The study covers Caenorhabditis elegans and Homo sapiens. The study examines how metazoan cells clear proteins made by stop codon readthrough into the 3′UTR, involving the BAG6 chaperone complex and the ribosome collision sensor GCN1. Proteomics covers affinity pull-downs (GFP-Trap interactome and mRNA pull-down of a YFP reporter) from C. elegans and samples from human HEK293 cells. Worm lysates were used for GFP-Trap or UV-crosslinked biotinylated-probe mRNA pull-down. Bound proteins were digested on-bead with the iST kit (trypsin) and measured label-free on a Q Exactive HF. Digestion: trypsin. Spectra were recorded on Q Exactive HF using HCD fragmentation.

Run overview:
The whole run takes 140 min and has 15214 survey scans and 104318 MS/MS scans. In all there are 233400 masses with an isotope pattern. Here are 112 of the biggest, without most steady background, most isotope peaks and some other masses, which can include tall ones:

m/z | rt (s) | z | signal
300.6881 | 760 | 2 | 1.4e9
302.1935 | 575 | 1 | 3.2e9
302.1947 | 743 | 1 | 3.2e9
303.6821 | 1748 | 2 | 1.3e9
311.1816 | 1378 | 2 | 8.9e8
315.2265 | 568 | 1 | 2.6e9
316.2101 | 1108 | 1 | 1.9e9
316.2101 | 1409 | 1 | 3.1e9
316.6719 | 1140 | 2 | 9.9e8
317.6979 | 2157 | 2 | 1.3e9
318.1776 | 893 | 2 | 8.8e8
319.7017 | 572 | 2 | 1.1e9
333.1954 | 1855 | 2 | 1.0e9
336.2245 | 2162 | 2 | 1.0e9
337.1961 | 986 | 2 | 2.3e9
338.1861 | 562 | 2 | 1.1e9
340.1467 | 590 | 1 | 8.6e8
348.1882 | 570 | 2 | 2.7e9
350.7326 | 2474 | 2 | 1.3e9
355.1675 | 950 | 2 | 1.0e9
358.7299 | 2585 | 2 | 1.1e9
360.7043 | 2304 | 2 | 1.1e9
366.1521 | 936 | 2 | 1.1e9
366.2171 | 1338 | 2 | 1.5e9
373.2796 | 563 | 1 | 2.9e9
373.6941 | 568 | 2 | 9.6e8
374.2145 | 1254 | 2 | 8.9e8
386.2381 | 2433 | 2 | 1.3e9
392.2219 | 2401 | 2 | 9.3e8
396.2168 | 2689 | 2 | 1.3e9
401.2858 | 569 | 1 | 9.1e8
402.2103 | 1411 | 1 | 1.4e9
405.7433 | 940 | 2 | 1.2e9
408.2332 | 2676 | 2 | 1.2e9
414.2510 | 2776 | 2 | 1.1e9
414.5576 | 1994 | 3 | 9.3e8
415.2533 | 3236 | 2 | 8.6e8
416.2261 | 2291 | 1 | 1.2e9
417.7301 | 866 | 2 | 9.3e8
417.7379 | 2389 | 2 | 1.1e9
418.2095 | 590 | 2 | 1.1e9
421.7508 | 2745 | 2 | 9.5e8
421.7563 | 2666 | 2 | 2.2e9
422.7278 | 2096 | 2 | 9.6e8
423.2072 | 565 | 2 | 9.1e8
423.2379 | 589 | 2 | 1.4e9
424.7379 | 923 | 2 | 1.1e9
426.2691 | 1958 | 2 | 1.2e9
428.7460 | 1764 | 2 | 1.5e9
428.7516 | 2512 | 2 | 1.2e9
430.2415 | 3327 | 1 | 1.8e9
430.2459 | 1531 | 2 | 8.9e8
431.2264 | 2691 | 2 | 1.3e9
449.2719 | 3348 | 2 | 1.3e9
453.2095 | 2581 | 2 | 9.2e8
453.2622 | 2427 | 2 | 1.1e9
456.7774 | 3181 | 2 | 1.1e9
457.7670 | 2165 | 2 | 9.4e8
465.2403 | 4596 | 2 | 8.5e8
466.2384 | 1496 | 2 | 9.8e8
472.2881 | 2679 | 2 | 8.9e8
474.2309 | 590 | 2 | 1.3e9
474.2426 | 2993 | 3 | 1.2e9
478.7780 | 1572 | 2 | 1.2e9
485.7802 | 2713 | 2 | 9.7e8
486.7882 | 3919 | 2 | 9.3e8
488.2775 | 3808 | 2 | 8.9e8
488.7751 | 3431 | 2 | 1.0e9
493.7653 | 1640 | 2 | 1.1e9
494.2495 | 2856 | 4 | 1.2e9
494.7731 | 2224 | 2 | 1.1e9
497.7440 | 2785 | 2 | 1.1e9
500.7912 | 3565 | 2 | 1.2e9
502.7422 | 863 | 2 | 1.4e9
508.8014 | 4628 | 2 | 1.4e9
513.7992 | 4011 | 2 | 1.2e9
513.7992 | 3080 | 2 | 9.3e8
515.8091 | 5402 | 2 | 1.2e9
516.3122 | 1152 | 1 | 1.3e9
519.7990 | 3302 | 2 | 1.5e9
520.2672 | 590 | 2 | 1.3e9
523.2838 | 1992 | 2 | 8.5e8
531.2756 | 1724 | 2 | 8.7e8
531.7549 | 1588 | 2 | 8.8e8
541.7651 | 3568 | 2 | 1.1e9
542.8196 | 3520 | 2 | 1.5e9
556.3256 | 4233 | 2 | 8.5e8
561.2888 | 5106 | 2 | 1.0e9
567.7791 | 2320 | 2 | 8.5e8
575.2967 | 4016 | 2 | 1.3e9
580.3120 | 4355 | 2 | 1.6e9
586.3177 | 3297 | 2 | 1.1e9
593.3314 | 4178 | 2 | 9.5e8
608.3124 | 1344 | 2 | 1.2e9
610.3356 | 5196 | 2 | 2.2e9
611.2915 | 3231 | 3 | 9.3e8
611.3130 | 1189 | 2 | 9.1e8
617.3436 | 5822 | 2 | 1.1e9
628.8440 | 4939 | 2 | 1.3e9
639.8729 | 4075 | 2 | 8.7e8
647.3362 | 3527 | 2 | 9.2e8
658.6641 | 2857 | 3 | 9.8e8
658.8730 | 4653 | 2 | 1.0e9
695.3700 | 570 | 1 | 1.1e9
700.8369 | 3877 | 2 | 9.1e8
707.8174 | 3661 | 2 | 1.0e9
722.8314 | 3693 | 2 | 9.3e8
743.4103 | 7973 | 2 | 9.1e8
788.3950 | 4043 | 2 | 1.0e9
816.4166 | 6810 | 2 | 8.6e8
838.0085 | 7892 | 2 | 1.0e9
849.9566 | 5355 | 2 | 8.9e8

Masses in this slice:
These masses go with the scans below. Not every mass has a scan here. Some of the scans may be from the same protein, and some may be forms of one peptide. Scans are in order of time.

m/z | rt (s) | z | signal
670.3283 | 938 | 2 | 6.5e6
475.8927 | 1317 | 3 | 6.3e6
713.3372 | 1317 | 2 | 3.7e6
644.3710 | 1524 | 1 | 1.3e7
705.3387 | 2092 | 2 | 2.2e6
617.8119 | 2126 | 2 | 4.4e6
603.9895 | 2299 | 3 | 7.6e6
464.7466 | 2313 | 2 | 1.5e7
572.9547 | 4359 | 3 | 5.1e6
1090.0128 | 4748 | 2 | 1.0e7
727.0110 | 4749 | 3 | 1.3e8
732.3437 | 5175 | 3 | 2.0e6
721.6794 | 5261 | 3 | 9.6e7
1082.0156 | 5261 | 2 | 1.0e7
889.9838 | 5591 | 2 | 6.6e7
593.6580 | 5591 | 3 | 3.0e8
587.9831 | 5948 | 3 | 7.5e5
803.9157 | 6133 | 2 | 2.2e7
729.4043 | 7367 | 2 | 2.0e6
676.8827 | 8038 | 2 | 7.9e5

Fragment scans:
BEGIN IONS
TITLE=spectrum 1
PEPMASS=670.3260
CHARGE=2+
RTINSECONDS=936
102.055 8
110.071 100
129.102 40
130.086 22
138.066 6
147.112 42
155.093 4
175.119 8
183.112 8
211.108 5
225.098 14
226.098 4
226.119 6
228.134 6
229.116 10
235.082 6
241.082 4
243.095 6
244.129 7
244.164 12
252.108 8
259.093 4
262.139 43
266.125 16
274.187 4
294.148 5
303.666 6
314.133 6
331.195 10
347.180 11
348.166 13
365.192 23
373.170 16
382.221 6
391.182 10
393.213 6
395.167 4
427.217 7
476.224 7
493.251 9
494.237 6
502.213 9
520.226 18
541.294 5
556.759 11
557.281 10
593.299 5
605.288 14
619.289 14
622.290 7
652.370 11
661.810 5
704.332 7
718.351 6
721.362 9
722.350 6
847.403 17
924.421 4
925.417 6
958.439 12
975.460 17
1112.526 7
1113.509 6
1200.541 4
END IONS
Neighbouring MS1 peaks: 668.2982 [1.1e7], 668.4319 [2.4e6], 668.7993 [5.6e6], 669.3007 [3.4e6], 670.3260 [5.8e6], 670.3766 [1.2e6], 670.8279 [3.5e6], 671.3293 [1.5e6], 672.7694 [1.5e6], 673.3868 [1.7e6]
Best candidate: LNHQEVVEEDK
Conf.: almost certain
Also possible: nothing close
Source protein: Pre-mRNA-splicing factor SYF2 (SYF2, O95926, Homo sapiens)
Marked peaks: imm E = 102.055 | imm H = 110.071 | y(1)-H2O = 129.102 | y(1)-NH3 = 130.086 | y(1) = 147.112 | b(2)-NH3 = 211.108 | b(2) = 228.134 | int. EV = 229.116 | int. EE-H2O = 241.082 | y(2)-H2O = 244.129 | int. NH = 252.108 | int. EE = 259.093 | y(2) = 262.139 | int. HQ = 266.125 | b(3)-H2O = 347.180 | b(3)-NH3 = 348.166 | b(3) = 365.192 | y(3)-H2O = 373.170 | y(3) = 391.182 | int. HQE = 395.167 | b(4)-NH3 = 476.224 | b(4) = 493.251 | int. HQEV = 494.237 | y(4)-H2O = 502.213 | y(4) = 520.226 | y(9)(2+) = 556.759 | y(5) = 619.289 | b(5) = 622.290 | precursor-NH3(2+) = 661.810 | b(6)-NH3 = 704.332 | y(6) = 718.351 | b(6) = 721.362 | y(7) = 847.403 | y(8)-NH3 = 958.439 | y(8) = 975.460 | y(9) = 1112.526

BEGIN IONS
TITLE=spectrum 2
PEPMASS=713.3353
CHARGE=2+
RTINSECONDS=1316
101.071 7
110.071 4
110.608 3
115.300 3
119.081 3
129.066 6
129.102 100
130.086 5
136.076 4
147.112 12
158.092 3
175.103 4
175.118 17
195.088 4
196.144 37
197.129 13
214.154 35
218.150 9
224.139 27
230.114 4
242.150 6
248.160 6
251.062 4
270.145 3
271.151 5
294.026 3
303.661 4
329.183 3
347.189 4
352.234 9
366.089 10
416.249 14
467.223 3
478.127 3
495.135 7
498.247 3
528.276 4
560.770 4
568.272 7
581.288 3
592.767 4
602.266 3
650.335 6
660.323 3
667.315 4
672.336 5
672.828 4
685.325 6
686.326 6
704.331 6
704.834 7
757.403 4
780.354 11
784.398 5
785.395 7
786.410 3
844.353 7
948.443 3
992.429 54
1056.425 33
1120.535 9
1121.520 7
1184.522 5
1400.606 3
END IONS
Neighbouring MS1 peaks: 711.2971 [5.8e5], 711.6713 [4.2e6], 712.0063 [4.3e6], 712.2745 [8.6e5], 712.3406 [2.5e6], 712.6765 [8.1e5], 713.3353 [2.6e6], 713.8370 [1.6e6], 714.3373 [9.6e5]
Best candidate: QIKPDM(+15.99)ETYER
Conf.: almost certain
Also possible: nothing close
Source protein: Pre-mRNA-splicing factor SYF2 (SYF2, O95926, Homo sapiens)
Marked peaks: a(1) = 101.071 | imm Y = 136.076 | y(1)-NH3 = 158.092 | y(1) = 175.118 | a(2) = 214.154 | b(2)-H2O = 224.139 | b(2) = 242.150 | b(3)-H2O = 352.234 | y(3) = 467.223 | y(9)-CH4SO(2+) = 560.770 | y(4) = 568.272 | y(9)(2+) = 592.767 | precursor-H2O(2+) = 704.331 | precursor-H2O(2+)+i = 704.834 | y(6)-CH4SO = 780.354 | y(6) = 844.353 | y(8)-CH4SO = 992.429 | y(8) = 1056.425 | y(9) = 1184.522

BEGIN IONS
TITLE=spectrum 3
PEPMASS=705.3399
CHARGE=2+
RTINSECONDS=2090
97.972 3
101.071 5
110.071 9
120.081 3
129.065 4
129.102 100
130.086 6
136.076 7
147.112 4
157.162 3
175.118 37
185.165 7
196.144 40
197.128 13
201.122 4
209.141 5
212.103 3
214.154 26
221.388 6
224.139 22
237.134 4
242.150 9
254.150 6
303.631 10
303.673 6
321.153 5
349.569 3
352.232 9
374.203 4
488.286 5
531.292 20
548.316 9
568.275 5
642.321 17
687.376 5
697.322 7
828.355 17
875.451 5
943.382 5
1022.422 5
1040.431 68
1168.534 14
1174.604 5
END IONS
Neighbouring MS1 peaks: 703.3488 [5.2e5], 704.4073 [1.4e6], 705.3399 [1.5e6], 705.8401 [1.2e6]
Relative to scan 2, this peptide measures about 15.99 Da lighter. The peaks in common include scan 2's b(2), y(1) and y(4). Shifted by that mass: that scan's y(6) to 828.355, y(8) to 1040.431, y(9) to 1168.534.
Best candidate: QIKPDMETYER
Conf.: almost certain
Also possible: nothing close
Source protein: Pre-mRNA-splicing factor SYF2 (SYF2, O95926, Homo sapiens)
Marked peaks: a(1) = 101.071 | imm Y = 136.076 | y(1) = 175.118 | a(2) = 214.154 | b(2)-H2O = 224.139 | b(2) = 242.150 | b(3)-H2O = 352.232 | y(4) = 568.275 | y(5) = 697.322 | y(6) = 828.355 | y(7) = 943.382 | y(8)-H2O = 1022.422 | y(8) = 1040.431 | y(9) = 1168.534

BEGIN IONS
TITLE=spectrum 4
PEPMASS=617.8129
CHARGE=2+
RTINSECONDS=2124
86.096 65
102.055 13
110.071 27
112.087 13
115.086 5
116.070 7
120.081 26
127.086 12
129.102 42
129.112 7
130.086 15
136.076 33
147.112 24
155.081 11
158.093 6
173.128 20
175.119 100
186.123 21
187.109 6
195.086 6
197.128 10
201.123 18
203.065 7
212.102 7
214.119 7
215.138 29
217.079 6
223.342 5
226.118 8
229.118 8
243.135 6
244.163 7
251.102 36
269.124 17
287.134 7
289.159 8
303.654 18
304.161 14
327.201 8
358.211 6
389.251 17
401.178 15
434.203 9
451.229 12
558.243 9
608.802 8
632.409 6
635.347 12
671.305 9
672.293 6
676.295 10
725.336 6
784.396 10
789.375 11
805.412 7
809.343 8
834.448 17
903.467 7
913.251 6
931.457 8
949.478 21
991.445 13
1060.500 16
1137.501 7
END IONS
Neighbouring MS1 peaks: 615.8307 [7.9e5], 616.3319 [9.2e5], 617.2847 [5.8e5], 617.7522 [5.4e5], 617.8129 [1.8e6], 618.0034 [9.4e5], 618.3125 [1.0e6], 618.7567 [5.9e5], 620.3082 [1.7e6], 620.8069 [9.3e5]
Best candidate: ERDAQAIFER
Conf.: almost certain
Also possible: nothing close
Source protein: E3 ubiquitin-protein ligase RNF113A (RNF113A, O15541, Homo sapiens)
Marked peaks: imm L/I = 86.096 | a(1) = 102.055 | imm R-NH3 = 112.087 | imm F = 120.081 | imm R = 129.112 | y(1)-NH3 = 158.093 | y(1) = 175.119 | b(2)-NH3 = 269.124 | y(2)-NH3 = 287.134 | y(2) = 304.161 | b(3) = 401.178 | y(3)-NH3 = 434.203 | y(3) = 451.229 | precursor-H2O(2+) = 608.802 | y(5) = 635.347 | b(6) = 671.305 | b(7) = 784.396 | y(7) = 834.448 | a(8) = 903.467 | b(8) = 931.457 | y(8) = 949.478 | b(9) = 1060.500

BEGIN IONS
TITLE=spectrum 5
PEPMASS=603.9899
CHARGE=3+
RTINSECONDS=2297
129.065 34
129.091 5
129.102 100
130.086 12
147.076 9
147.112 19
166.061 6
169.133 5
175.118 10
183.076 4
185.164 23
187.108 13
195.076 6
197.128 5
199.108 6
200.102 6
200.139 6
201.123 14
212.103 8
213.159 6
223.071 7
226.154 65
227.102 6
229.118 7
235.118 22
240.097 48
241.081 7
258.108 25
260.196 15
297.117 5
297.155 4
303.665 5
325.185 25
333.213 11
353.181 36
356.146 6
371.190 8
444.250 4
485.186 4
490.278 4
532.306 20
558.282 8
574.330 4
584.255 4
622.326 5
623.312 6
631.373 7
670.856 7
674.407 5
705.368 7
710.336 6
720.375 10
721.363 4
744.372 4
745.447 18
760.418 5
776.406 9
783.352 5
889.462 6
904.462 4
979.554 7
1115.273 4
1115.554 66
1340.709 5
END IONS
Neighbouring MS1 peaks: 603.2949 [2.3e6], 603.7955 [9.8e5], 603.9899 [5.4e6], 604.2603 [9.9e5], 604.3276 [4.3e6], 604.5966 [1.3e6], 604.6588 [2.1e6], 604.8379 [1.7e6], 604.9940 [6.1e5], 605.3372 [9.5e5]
Best candidate: EQIVPKPEEEVAQK(+58.01)K
Conf.: more likely than not
Also possible: nothing close
Source protein: Large ribosomal subunit protein uL22 (RPL17, P18621, Homo sapiens), if the peptide is right
Marked peaks: y(1)-H2O = 129.102 | y(1)-NH3 = 130.086 | y(1) = 147.112 | b(2)-H2O = 240.097 | b(2)-NH3 = 241.081 | b(2) = 258.108 | y(2) = 333.213 | b(3)-H2O = 353.181 | int. PEE = 356.146 | b(3) = 371.190 | int. PEEE = 485.186 | y(4) = 532.306 | y(9)(2+) = 558.282 | int. PEEEV = 584.255 | y(10)(2+) = 622.326 | y(5) = 631.373 | y(11)(2+) = 670.856 | int. PKPEEE = 710.336 | y(6) = 760.418 | y(7) = 889.462 | y(9) = 1115.554 | y(11) = 1340.709

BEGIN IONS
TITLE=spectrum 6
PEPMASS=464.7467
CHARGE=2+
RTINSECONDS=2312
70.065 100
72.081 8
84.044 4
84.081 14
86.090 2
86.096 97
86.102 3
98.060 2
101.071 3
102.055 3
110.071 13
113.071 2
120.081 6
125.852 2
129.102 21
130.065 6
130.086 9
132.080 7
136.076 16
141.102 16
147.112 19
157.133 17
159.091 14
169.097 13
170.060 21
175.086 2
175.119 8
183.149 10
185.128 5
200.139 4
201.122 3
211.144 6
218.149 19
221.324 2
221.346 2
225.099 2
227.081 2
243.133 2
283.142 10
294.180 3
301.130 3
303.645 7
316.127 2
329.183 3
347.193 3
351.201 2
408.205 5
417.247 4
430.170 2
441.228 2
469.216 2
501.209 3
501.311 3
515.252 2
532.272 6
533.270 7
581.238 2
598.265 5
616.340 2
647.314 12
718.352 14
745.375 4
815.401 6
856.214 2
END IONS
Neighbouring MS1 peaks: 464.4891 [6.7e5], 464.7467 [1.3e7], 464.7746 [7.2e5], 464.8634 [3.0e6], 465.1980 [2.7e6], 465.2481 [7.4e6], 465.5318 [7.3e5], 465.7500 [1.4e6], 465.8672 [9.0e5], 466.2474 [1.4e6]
Best candidate: LPANWEAK
Conf.: almost certain
Also possible: nothing close
Source protein: Pre-mRNA-splicing factor SYF2 (SYF2, O95926, Homo sapiens)
Marked peaks: imm P = 70.065 | imm E-H2O = 84.044 | imm K-NH3 = 84.081 | imm L/I = 86.096 | imm E = 102.055 | y(1)-H2O = 129.102 | y(1)-NH3 = 130.086 | int. PA-CO = 141.102 | y(1) = 147.112 | imm W = 159.091 | int. PA = 169.097 | a(2) = 183.149 | y(2)-H2O = 200.139 | y(2)-NH3 = 201.122 | b(2) = 211.144 | y(2) = 218.149 | int. PAN = 283.142 | int. NW = 301.130 | int. WE = 316.127 | y(3)-H2O = 329.183 | y(3) = 347.193 | y(7)(2+) = 408.205 | int. NWE = 430.170 | int. PANW = 469.216 | int. ANWE = 501.209 | y(4) = 533.270 | y(5) = 647.314 | y(6) = 718.352 | y(7) = 815.401

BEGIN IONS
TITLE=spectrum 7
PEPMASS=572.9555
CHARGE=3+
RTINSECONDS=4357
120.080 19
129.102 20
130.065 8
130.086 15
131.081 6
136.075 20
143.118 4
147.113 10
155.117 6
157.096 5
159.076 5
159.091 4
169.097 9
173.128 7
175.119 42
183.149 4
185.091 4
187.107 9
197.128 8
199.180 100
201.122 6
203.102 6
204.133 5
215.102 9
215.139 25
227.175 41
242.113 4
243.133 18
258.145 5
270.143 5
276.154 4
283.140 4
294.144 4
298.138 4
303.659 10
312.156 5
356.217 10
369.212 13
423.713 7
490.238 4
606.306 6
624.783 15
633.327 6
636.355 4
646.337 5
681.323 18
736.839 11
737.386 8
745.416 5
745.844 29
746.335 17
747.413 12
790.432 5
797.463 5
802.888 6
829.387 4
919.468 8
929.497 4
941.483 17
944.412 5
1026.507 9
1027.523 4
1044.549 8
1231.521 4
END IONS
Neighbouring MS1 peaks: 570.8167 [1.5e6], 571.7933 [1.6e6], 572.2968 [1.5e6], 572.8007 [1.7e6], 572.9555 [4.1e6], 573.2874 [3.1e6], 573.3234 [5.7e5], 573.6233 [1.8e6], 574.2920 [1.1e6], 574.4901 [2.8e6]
Best candidate: LLEISAEDAERWER
Conf.: almost certain
Also possible: nothing close
Source protein: Pre-mRNA-splicing factor SYF2 (SYF2, O95926, Homo sapiens)
Marked peaks: int. SA-CO = 131.081 | int. SA = 159.076 | imm W = 159.091 | int. IS-CO = 173.128 | y(1) = 175.119 | a(2) = 199.180 | int. IS = 201.122 | int. LE-CO = 215.139 | b(2) = 227.175 | int. LE = 243.133 | b(3) = 356.217 | y(6)(2+) = 423.713 | y(3) = 490.238 | y(10)(2+) = 624.783 | y(4) = 646.337 | y(11)(2+) = 681.323 | y(12)-H2O(2+) = 736.839 | y(12)(2+) = 745.844 | y(6)-NH3 = 829.387 | y(7)-NH3 = 944.412 | y(10)-NH3 = 1231.521

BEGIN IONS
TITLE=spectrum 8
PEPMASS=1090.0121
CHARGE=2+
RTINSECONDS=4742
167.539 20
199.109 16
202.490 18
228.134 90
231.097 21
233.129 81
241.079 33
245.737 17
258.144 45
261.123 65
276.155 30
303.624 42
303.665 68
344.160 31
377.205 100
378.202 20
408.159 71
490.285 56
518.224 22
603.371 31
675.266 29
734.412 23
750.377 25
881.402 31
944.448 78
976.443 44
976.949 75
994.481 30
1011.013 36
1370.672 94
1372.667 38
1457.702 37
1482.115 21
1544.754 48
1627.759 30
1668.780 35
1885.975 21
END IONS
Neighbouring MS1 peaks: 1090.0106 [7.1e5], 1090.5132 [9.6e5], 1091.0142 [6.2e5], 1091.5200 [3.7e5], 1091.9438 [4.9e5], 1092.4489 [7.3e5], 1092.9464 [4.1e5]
Best candidate: INPYM(+15.99)SSPC(+57.02)HIEMILTEK
Conf.: almost certain
Also possible: nothing close
Source protein: Large ribosomal subunit protein uL22 (RPL17, P18621, Homo sapiens)
Marked peaks: b(2) = 228.134 | y(2)-H2O = 258.144 | y(2) = 276.155 | y(3) = 377.205 | int. PYM(+15.99) = 408.159 | y(4) = 490.285 | y(5) = 603.371 | y(6) = 734.412 | y(16)-CH4SO(2+) = 944.448 | y(16)(2+) = 976.443 | y(16)(2+)+i = 976.949 | y(11) = 1370.672 | y(12) = 1457.702 | y(13) = 1544.754

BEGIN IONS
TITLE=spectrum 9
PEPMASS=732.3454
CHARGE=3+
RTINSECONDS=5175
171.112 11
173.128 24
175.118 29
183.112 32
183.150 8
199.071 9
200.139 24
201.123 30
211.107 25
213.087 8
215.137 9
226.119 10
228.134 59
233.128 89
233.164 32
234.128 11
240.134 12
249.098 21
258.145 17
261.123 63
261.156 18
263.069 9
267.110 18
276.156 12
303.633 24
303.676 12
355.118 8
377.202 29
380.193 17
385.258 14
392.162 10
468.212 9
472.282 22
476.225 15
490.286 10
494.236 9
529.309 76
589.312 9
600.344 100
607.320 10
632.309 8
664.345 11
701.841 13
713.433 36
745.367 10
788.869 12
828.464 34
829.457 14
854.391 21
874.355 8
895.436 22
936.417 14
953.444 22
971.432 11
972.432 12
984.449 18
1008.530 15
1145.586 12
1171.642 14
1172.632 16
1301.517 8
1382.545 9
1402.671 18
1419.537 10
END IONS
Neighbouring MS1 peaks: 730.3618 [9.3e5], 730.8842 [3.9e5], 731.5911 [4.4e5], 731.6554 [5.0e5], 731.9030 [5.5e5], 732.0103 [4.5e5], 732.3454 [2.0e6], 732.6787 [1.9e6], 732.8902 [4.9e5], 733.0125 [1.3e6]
Relative to scan 8, this peptide measures about 16.00 Da heavier. The peaks in common include scan 8's b(2), y(2), y(3) and y(4). Moved by the same mass, divided by the ion's charge: that scan's y(16)(2+) to 984.449.
Best candidate: INPYMSSPC(+57.02)HIEM(+31.99)ILTEK
Conf.: highly likely
Also possible: nothing close
Source protein: Large ribosomal subunit protein uL22 (RPL17, P18621, Homo sapiens)
Marked peaks: a(2) = 200.139 | b(2)-NH3 = 211.107 | b(2) = 228.134 | y(2)-H2O = 258.145 | y(2) = 276.156 | y(3) = 377.202 | int. HIE = 380.193 | int. PYM = 392.162 | y(4)-H2O = 472.282 | y(4) = 490.286 | y(11)(2+) = 701.841 | y(13)(2+) = 788.869 | y(14)(2+) = 854.391 | y(7) = 895.436 | y(16)(2+) = 984.449 | y(8) = 1008.530 | y(9) = 1145.586 | y(11) = 1402.671

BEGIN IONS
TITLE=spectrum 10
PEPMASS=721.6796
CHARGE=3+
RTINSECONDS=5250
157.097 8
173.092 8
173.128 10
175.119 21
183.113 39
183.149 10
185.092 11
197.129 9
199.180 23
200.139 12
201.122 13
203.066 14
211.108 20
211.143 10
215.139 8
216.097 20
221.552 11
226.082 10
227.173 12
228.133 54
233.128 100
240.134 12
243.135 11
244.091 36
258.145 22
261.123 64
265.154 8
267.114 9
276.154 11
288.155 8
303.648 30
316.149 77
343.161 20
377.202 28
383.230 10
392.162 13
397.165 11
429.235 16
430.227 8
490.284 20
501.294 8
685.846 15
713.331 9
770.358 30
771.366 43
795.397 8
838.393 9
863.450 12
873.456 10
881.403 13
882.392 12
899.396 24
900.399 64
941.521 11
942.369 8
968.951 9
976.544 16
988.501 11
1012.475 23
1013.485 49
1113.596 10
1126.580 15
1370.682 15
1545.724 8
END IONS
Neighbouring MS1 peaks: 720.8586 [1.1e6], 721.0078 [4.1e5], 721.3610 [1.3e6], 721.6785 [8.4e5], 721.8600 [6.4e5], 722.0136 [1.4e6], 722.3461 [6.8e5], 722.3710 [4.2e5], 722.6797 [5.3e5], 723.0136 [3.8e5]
Compared with scan 8, the neutral mass is about 15.99 Da lighter. Recurring here: scan 8's b(2), y(2), y(3), y(4) and y(11).
Best candidate: INPYMSSPC(+57.02)HIEMILTEK
Conf.: almost certain
Also possible: nothing close
Source protein: Large ribosomal subunit protein uL22 (RPL17, P18621, Homo sapiens)
Marked peaks: a(2) = 200.139 | b(2)-NH3 = 211.108 | b(2) = 228.133 | y(2)-H2O = 258.145 | y(2) = 276.154 | y(3) = 377.202 | y(4) = 490.284 | y(11)(2+) = 685.846 | y(14)(2+) = 838.393 | y(7) = 863.450 | y(8) = 976.544 | y(9) = 1113.596 | y(11) = 1370.682
Probably co-isolated: SDLLLEGFNNYR (2+), giving y(1) = 175.119 | b(2) = 203.066 | b(3) = 316.149 | b(4) = 429.235 | y(5) = 713.331 | y(6) = 770.358 | y(7) = 899.396 | y(8) = 1012.475

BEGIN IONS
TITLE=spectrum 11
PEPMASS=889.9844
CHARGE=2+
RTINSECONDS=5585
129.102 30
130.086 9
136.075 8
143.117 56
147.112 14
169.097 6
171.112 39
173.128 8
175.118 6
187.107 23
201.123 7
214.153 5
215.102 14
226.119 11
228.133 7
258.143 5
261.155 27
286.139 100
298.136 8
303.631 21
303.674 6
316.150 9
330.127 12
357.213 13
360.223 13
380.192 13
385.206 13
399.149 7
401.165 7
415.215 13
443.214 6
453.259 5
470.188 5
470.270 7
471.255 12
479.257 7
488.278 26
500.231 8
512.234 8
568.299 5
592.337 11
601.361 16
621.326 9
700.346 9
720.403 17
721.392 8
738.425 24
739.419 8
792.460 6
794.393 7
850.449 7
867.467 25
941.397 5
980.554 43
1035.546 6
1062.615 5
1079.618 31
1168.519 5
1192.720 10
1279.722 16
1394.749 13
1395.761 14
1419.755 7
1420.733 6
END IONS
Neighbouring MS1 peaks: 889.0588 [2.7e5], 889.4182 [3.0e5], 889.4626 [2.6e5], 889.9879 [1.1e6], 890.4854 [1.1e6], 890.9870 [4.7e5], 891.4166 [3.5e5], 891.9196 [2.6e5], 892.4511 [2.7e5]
Best candidate: GLDVDSLVIEHIQVNK
Conf.: almost certain
Also possible: nothing close
Source protein: Large ribosomal subunit protein uL22 (RPL17, P18621, Homo sapiens)
Marked peaks: y(1)-H2O = 129.102 | y(1)-NH3 = 130.086 | a(2) = 143.117 | y(1) = 147.112 | b(2) = 171.112 | int. SL-CO = 173.128 | int. DV-CO = 187.107 | int. SL = 201.123 | int. DV = 215.102 | int. QV = 228.133 | a(3) = 258.143 | y(2) = 261.155 | b(3) = 286.139 | int. DSL-H2O = 298.136 | int. DSL = 316.150 | int. DVD = 330.127 | a(4) = 357.213 | y(3) = 360.223 | int. IEH = 380.192 | b(4) = 385.206 | int. VDSL = 415.215 | int. LDVD = 443.214 | y(4)-H2O = 470.270 | y(4)-NH3 = 471.255 | int. VIEH = 479.257 | y(4) = 488.278 | b(5) = 500.231 | y(5) = 601.361 | b(7) = 700.346 | y(6)-NH3 = 721.392 | y(6) = 738.425 | y(7)-NH3 = 850.449 | y(7) = 867.467 | y(8) = 980.554 | y(9)-NH3 = 1062.615 | y(9) = 1079.618 | y(10) = 1192.720 | y(11) = 1279.722 | y(12) = 1394.749 | y(12)+i = 1395.761 | b(13) = 1419.755

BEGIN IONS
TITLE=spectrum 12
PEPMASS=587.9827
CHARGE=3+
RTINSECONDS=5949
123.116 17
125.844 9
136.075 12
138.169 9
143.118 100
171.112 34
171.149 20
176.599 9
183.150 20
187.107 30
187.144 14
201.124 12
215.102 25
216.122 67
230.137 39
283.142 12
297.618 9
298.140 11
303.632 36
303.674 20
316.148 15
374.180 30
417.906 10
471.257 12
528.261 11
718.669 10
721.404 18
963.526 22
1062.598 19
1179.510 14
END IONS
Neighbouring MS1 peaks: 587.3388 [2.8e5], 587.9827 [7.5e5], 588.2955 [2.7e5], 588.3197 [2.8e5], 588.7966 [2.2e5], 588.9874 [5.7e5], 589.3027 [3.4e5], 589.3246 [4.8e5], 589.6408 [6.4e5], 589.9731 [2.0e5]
Best candidate: GLDVDSLVIEHIQVN(-17.03)K
Conf.: less likely
Also possible: GLDVDSLVIEHIQ(-17.03)VNK - less likely
Source protein: Large ribosomal subunit protein uL22 (RPL17, P18621, Homo sapiens), if the peptide is right
Marked peaks, assuming the first: a(2) = 143.118 | b(2) = 171.112 | int. DSL-H2O = 298.140 | int. DSL = 316.148 | y(4) = 471.257 | y(6) = 721.404 | y(8) = 963.526 | y(9) = 1062.598

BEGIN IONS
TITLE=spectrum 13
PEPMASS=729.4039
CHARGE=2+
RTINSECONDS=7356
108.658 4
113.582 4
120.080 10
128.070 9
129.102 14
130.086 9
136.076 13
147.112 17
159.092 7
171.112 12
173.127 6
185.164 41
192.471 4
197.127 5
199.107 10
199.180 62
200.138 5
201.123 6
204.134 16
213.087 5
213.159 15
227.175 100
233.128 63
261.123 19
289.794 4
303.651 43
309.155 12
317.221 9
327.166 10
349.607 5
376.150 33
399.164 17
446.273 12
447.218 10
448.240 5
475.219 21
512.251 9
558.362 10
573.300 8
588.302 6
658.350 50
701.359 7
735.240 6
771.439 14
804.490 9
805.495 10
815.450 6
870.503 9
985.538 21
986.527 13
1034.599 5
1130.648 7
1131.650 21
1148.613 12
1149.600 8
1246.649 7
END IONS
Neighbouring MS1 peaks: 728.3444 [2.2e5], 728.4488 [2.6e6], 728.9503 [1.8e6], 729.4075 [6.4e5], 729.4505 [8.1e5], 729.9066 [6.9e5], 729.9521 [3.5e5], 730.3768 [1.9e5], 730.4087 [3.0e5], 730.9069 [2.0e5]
Best candidate: VIPYDVLPDWLK
Conf.: almost certain
Also possible: nothing close
Source protein: Adiponectin receptor protein 1 (ADIPOR1, Q96A54, Homo sapiens)
Marked peaks: y(1)-H2O = 129.102 | y(1)-NH3 = 130.086 | imm Y = 136.076 | y(1) = 147.112 | imm W = 159.092 | a(2) = 185.164 | b(2) = 213.159 | int. PYD = 376.150 | int. PDW = 399.164 | y(3) = 446.273 | int. PYDV = 475.219 | int. LPDW = 512.251 | b(5) = 588.302 | y(5) = 658.350 | y(6) = 771.439 | y(7) = 870.503 | y(8) = 985.538 | y(9) = 1148.613

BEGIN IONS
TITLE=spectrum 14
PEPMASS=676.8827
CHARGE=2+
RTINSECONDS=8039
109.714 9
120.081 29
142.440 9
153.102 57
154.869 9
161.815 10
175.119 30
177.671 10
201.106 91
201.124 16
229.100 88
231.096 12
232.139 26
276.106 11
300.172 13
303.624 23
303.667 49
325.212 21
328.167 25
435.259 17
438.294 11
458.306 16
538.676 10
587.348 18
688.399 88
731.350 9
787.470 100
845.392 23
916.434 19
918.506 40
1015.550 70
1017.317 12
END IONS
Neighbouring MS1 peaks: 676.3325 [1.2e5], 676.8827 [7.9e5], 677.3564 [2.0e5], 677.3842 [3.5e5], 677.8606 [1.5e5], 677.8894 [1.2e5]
Best candidate: (-17.03)-QIIPMVTELIGR
Conf.: almost certain
Also possible: nothing close
Source protein: Mitochondrial ribosome-associated GTPase 1 (MTG1, Q9BT17, Homo sapiens)
Marked peaks: y(1) = 175.119 | int. PM-CO = 201.106 | int. VT = 201.124 | int. PM = 229.100 | int. TE = 231.096 | y(2) = 232.139 | int. PMV = 328.167 | b(4) = 435.259 | y(4) = 458.306 | y(5) = 587.348 | y(6) = 688.399 | y(7) = 787.470 | y(8) = 918.506 | y(9) = 1015.550

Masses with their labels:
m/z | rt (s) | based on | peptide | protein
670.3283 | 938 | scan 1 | LNHQEVVEEDK | SYF2
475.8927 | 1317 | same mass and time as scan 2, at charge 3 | QIKPDM(+15.99)ETYER | SYF2
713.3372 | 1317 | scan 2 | QIKPDM(+15.99)ETYER | SYF2
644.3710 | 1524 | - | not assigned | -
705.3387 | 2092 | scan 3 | QIKPDMETYER | SYF2
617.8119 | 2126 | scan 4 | ERDAQAIFER | RNF113A
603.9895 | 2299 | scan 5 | EQIVPKPEEEVAQK(+58.01)K (uncertain) | RPL17, if the peptide is right
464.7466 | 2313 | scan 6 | LPANWEAK | SYF2
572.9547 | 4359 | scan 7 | LLEISAEDAERWER | SYF2
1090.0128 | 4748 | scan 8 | INPYM(+15.99)SSPC(+57.02)HIEMILTEK | RPL17
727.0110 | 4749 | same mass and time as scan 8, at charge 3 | INPYM(+15.99)SSPC(+57.02)HIEMILTEK | RPL17
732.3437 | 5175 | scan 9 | INPYMSSPC(+57.02)HIEM(+31.99)ILTEK | RPL17
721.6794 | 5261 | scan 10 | INPYMSSPC(+57.02)HIEMILTEK | RPL17
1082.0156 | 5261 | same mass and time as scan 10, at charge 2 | INPYMSSPC(+57.02)HIEMILTEK | RPL17
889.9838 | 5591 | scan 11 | GLDVDSLVIEHIQVNK | RPL17
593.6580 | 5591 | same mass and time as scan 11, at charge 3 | GLDVDSLVIEHIQVNK | RPL17
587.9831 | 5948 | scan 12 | GLDVDSLVIEHIQVN(-17.03)K (only a guess) | RPL17, if the peptide is right
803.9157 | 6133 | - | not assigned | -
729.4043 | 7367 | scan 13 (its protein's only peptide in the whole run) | VIPYDVLPDWLK | ADIPOR1 (rests on one peptide)
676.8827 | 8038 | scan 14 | (-17.03)-QIIPMVTELIGR | MTG1

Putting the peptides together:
- Scans 1, 2, 3, 6 and 7: 4 peptides of Pre-mRNA-splicing factor SYF2 (SYF2, O95926, Homo sapiens). These scans cover residues 50-60, 64-71, 100-113 and 141-151 of its 243 residues.
- Scans 8, 9, 10 and 11: 2 peptides of Large ribosomal subunit protein uL22 (RPL17, P18621, Homo sapiens). These scans cover residues 106-121 and 136-153 of its 184 residues. Scans 5 and 12 may belong here too.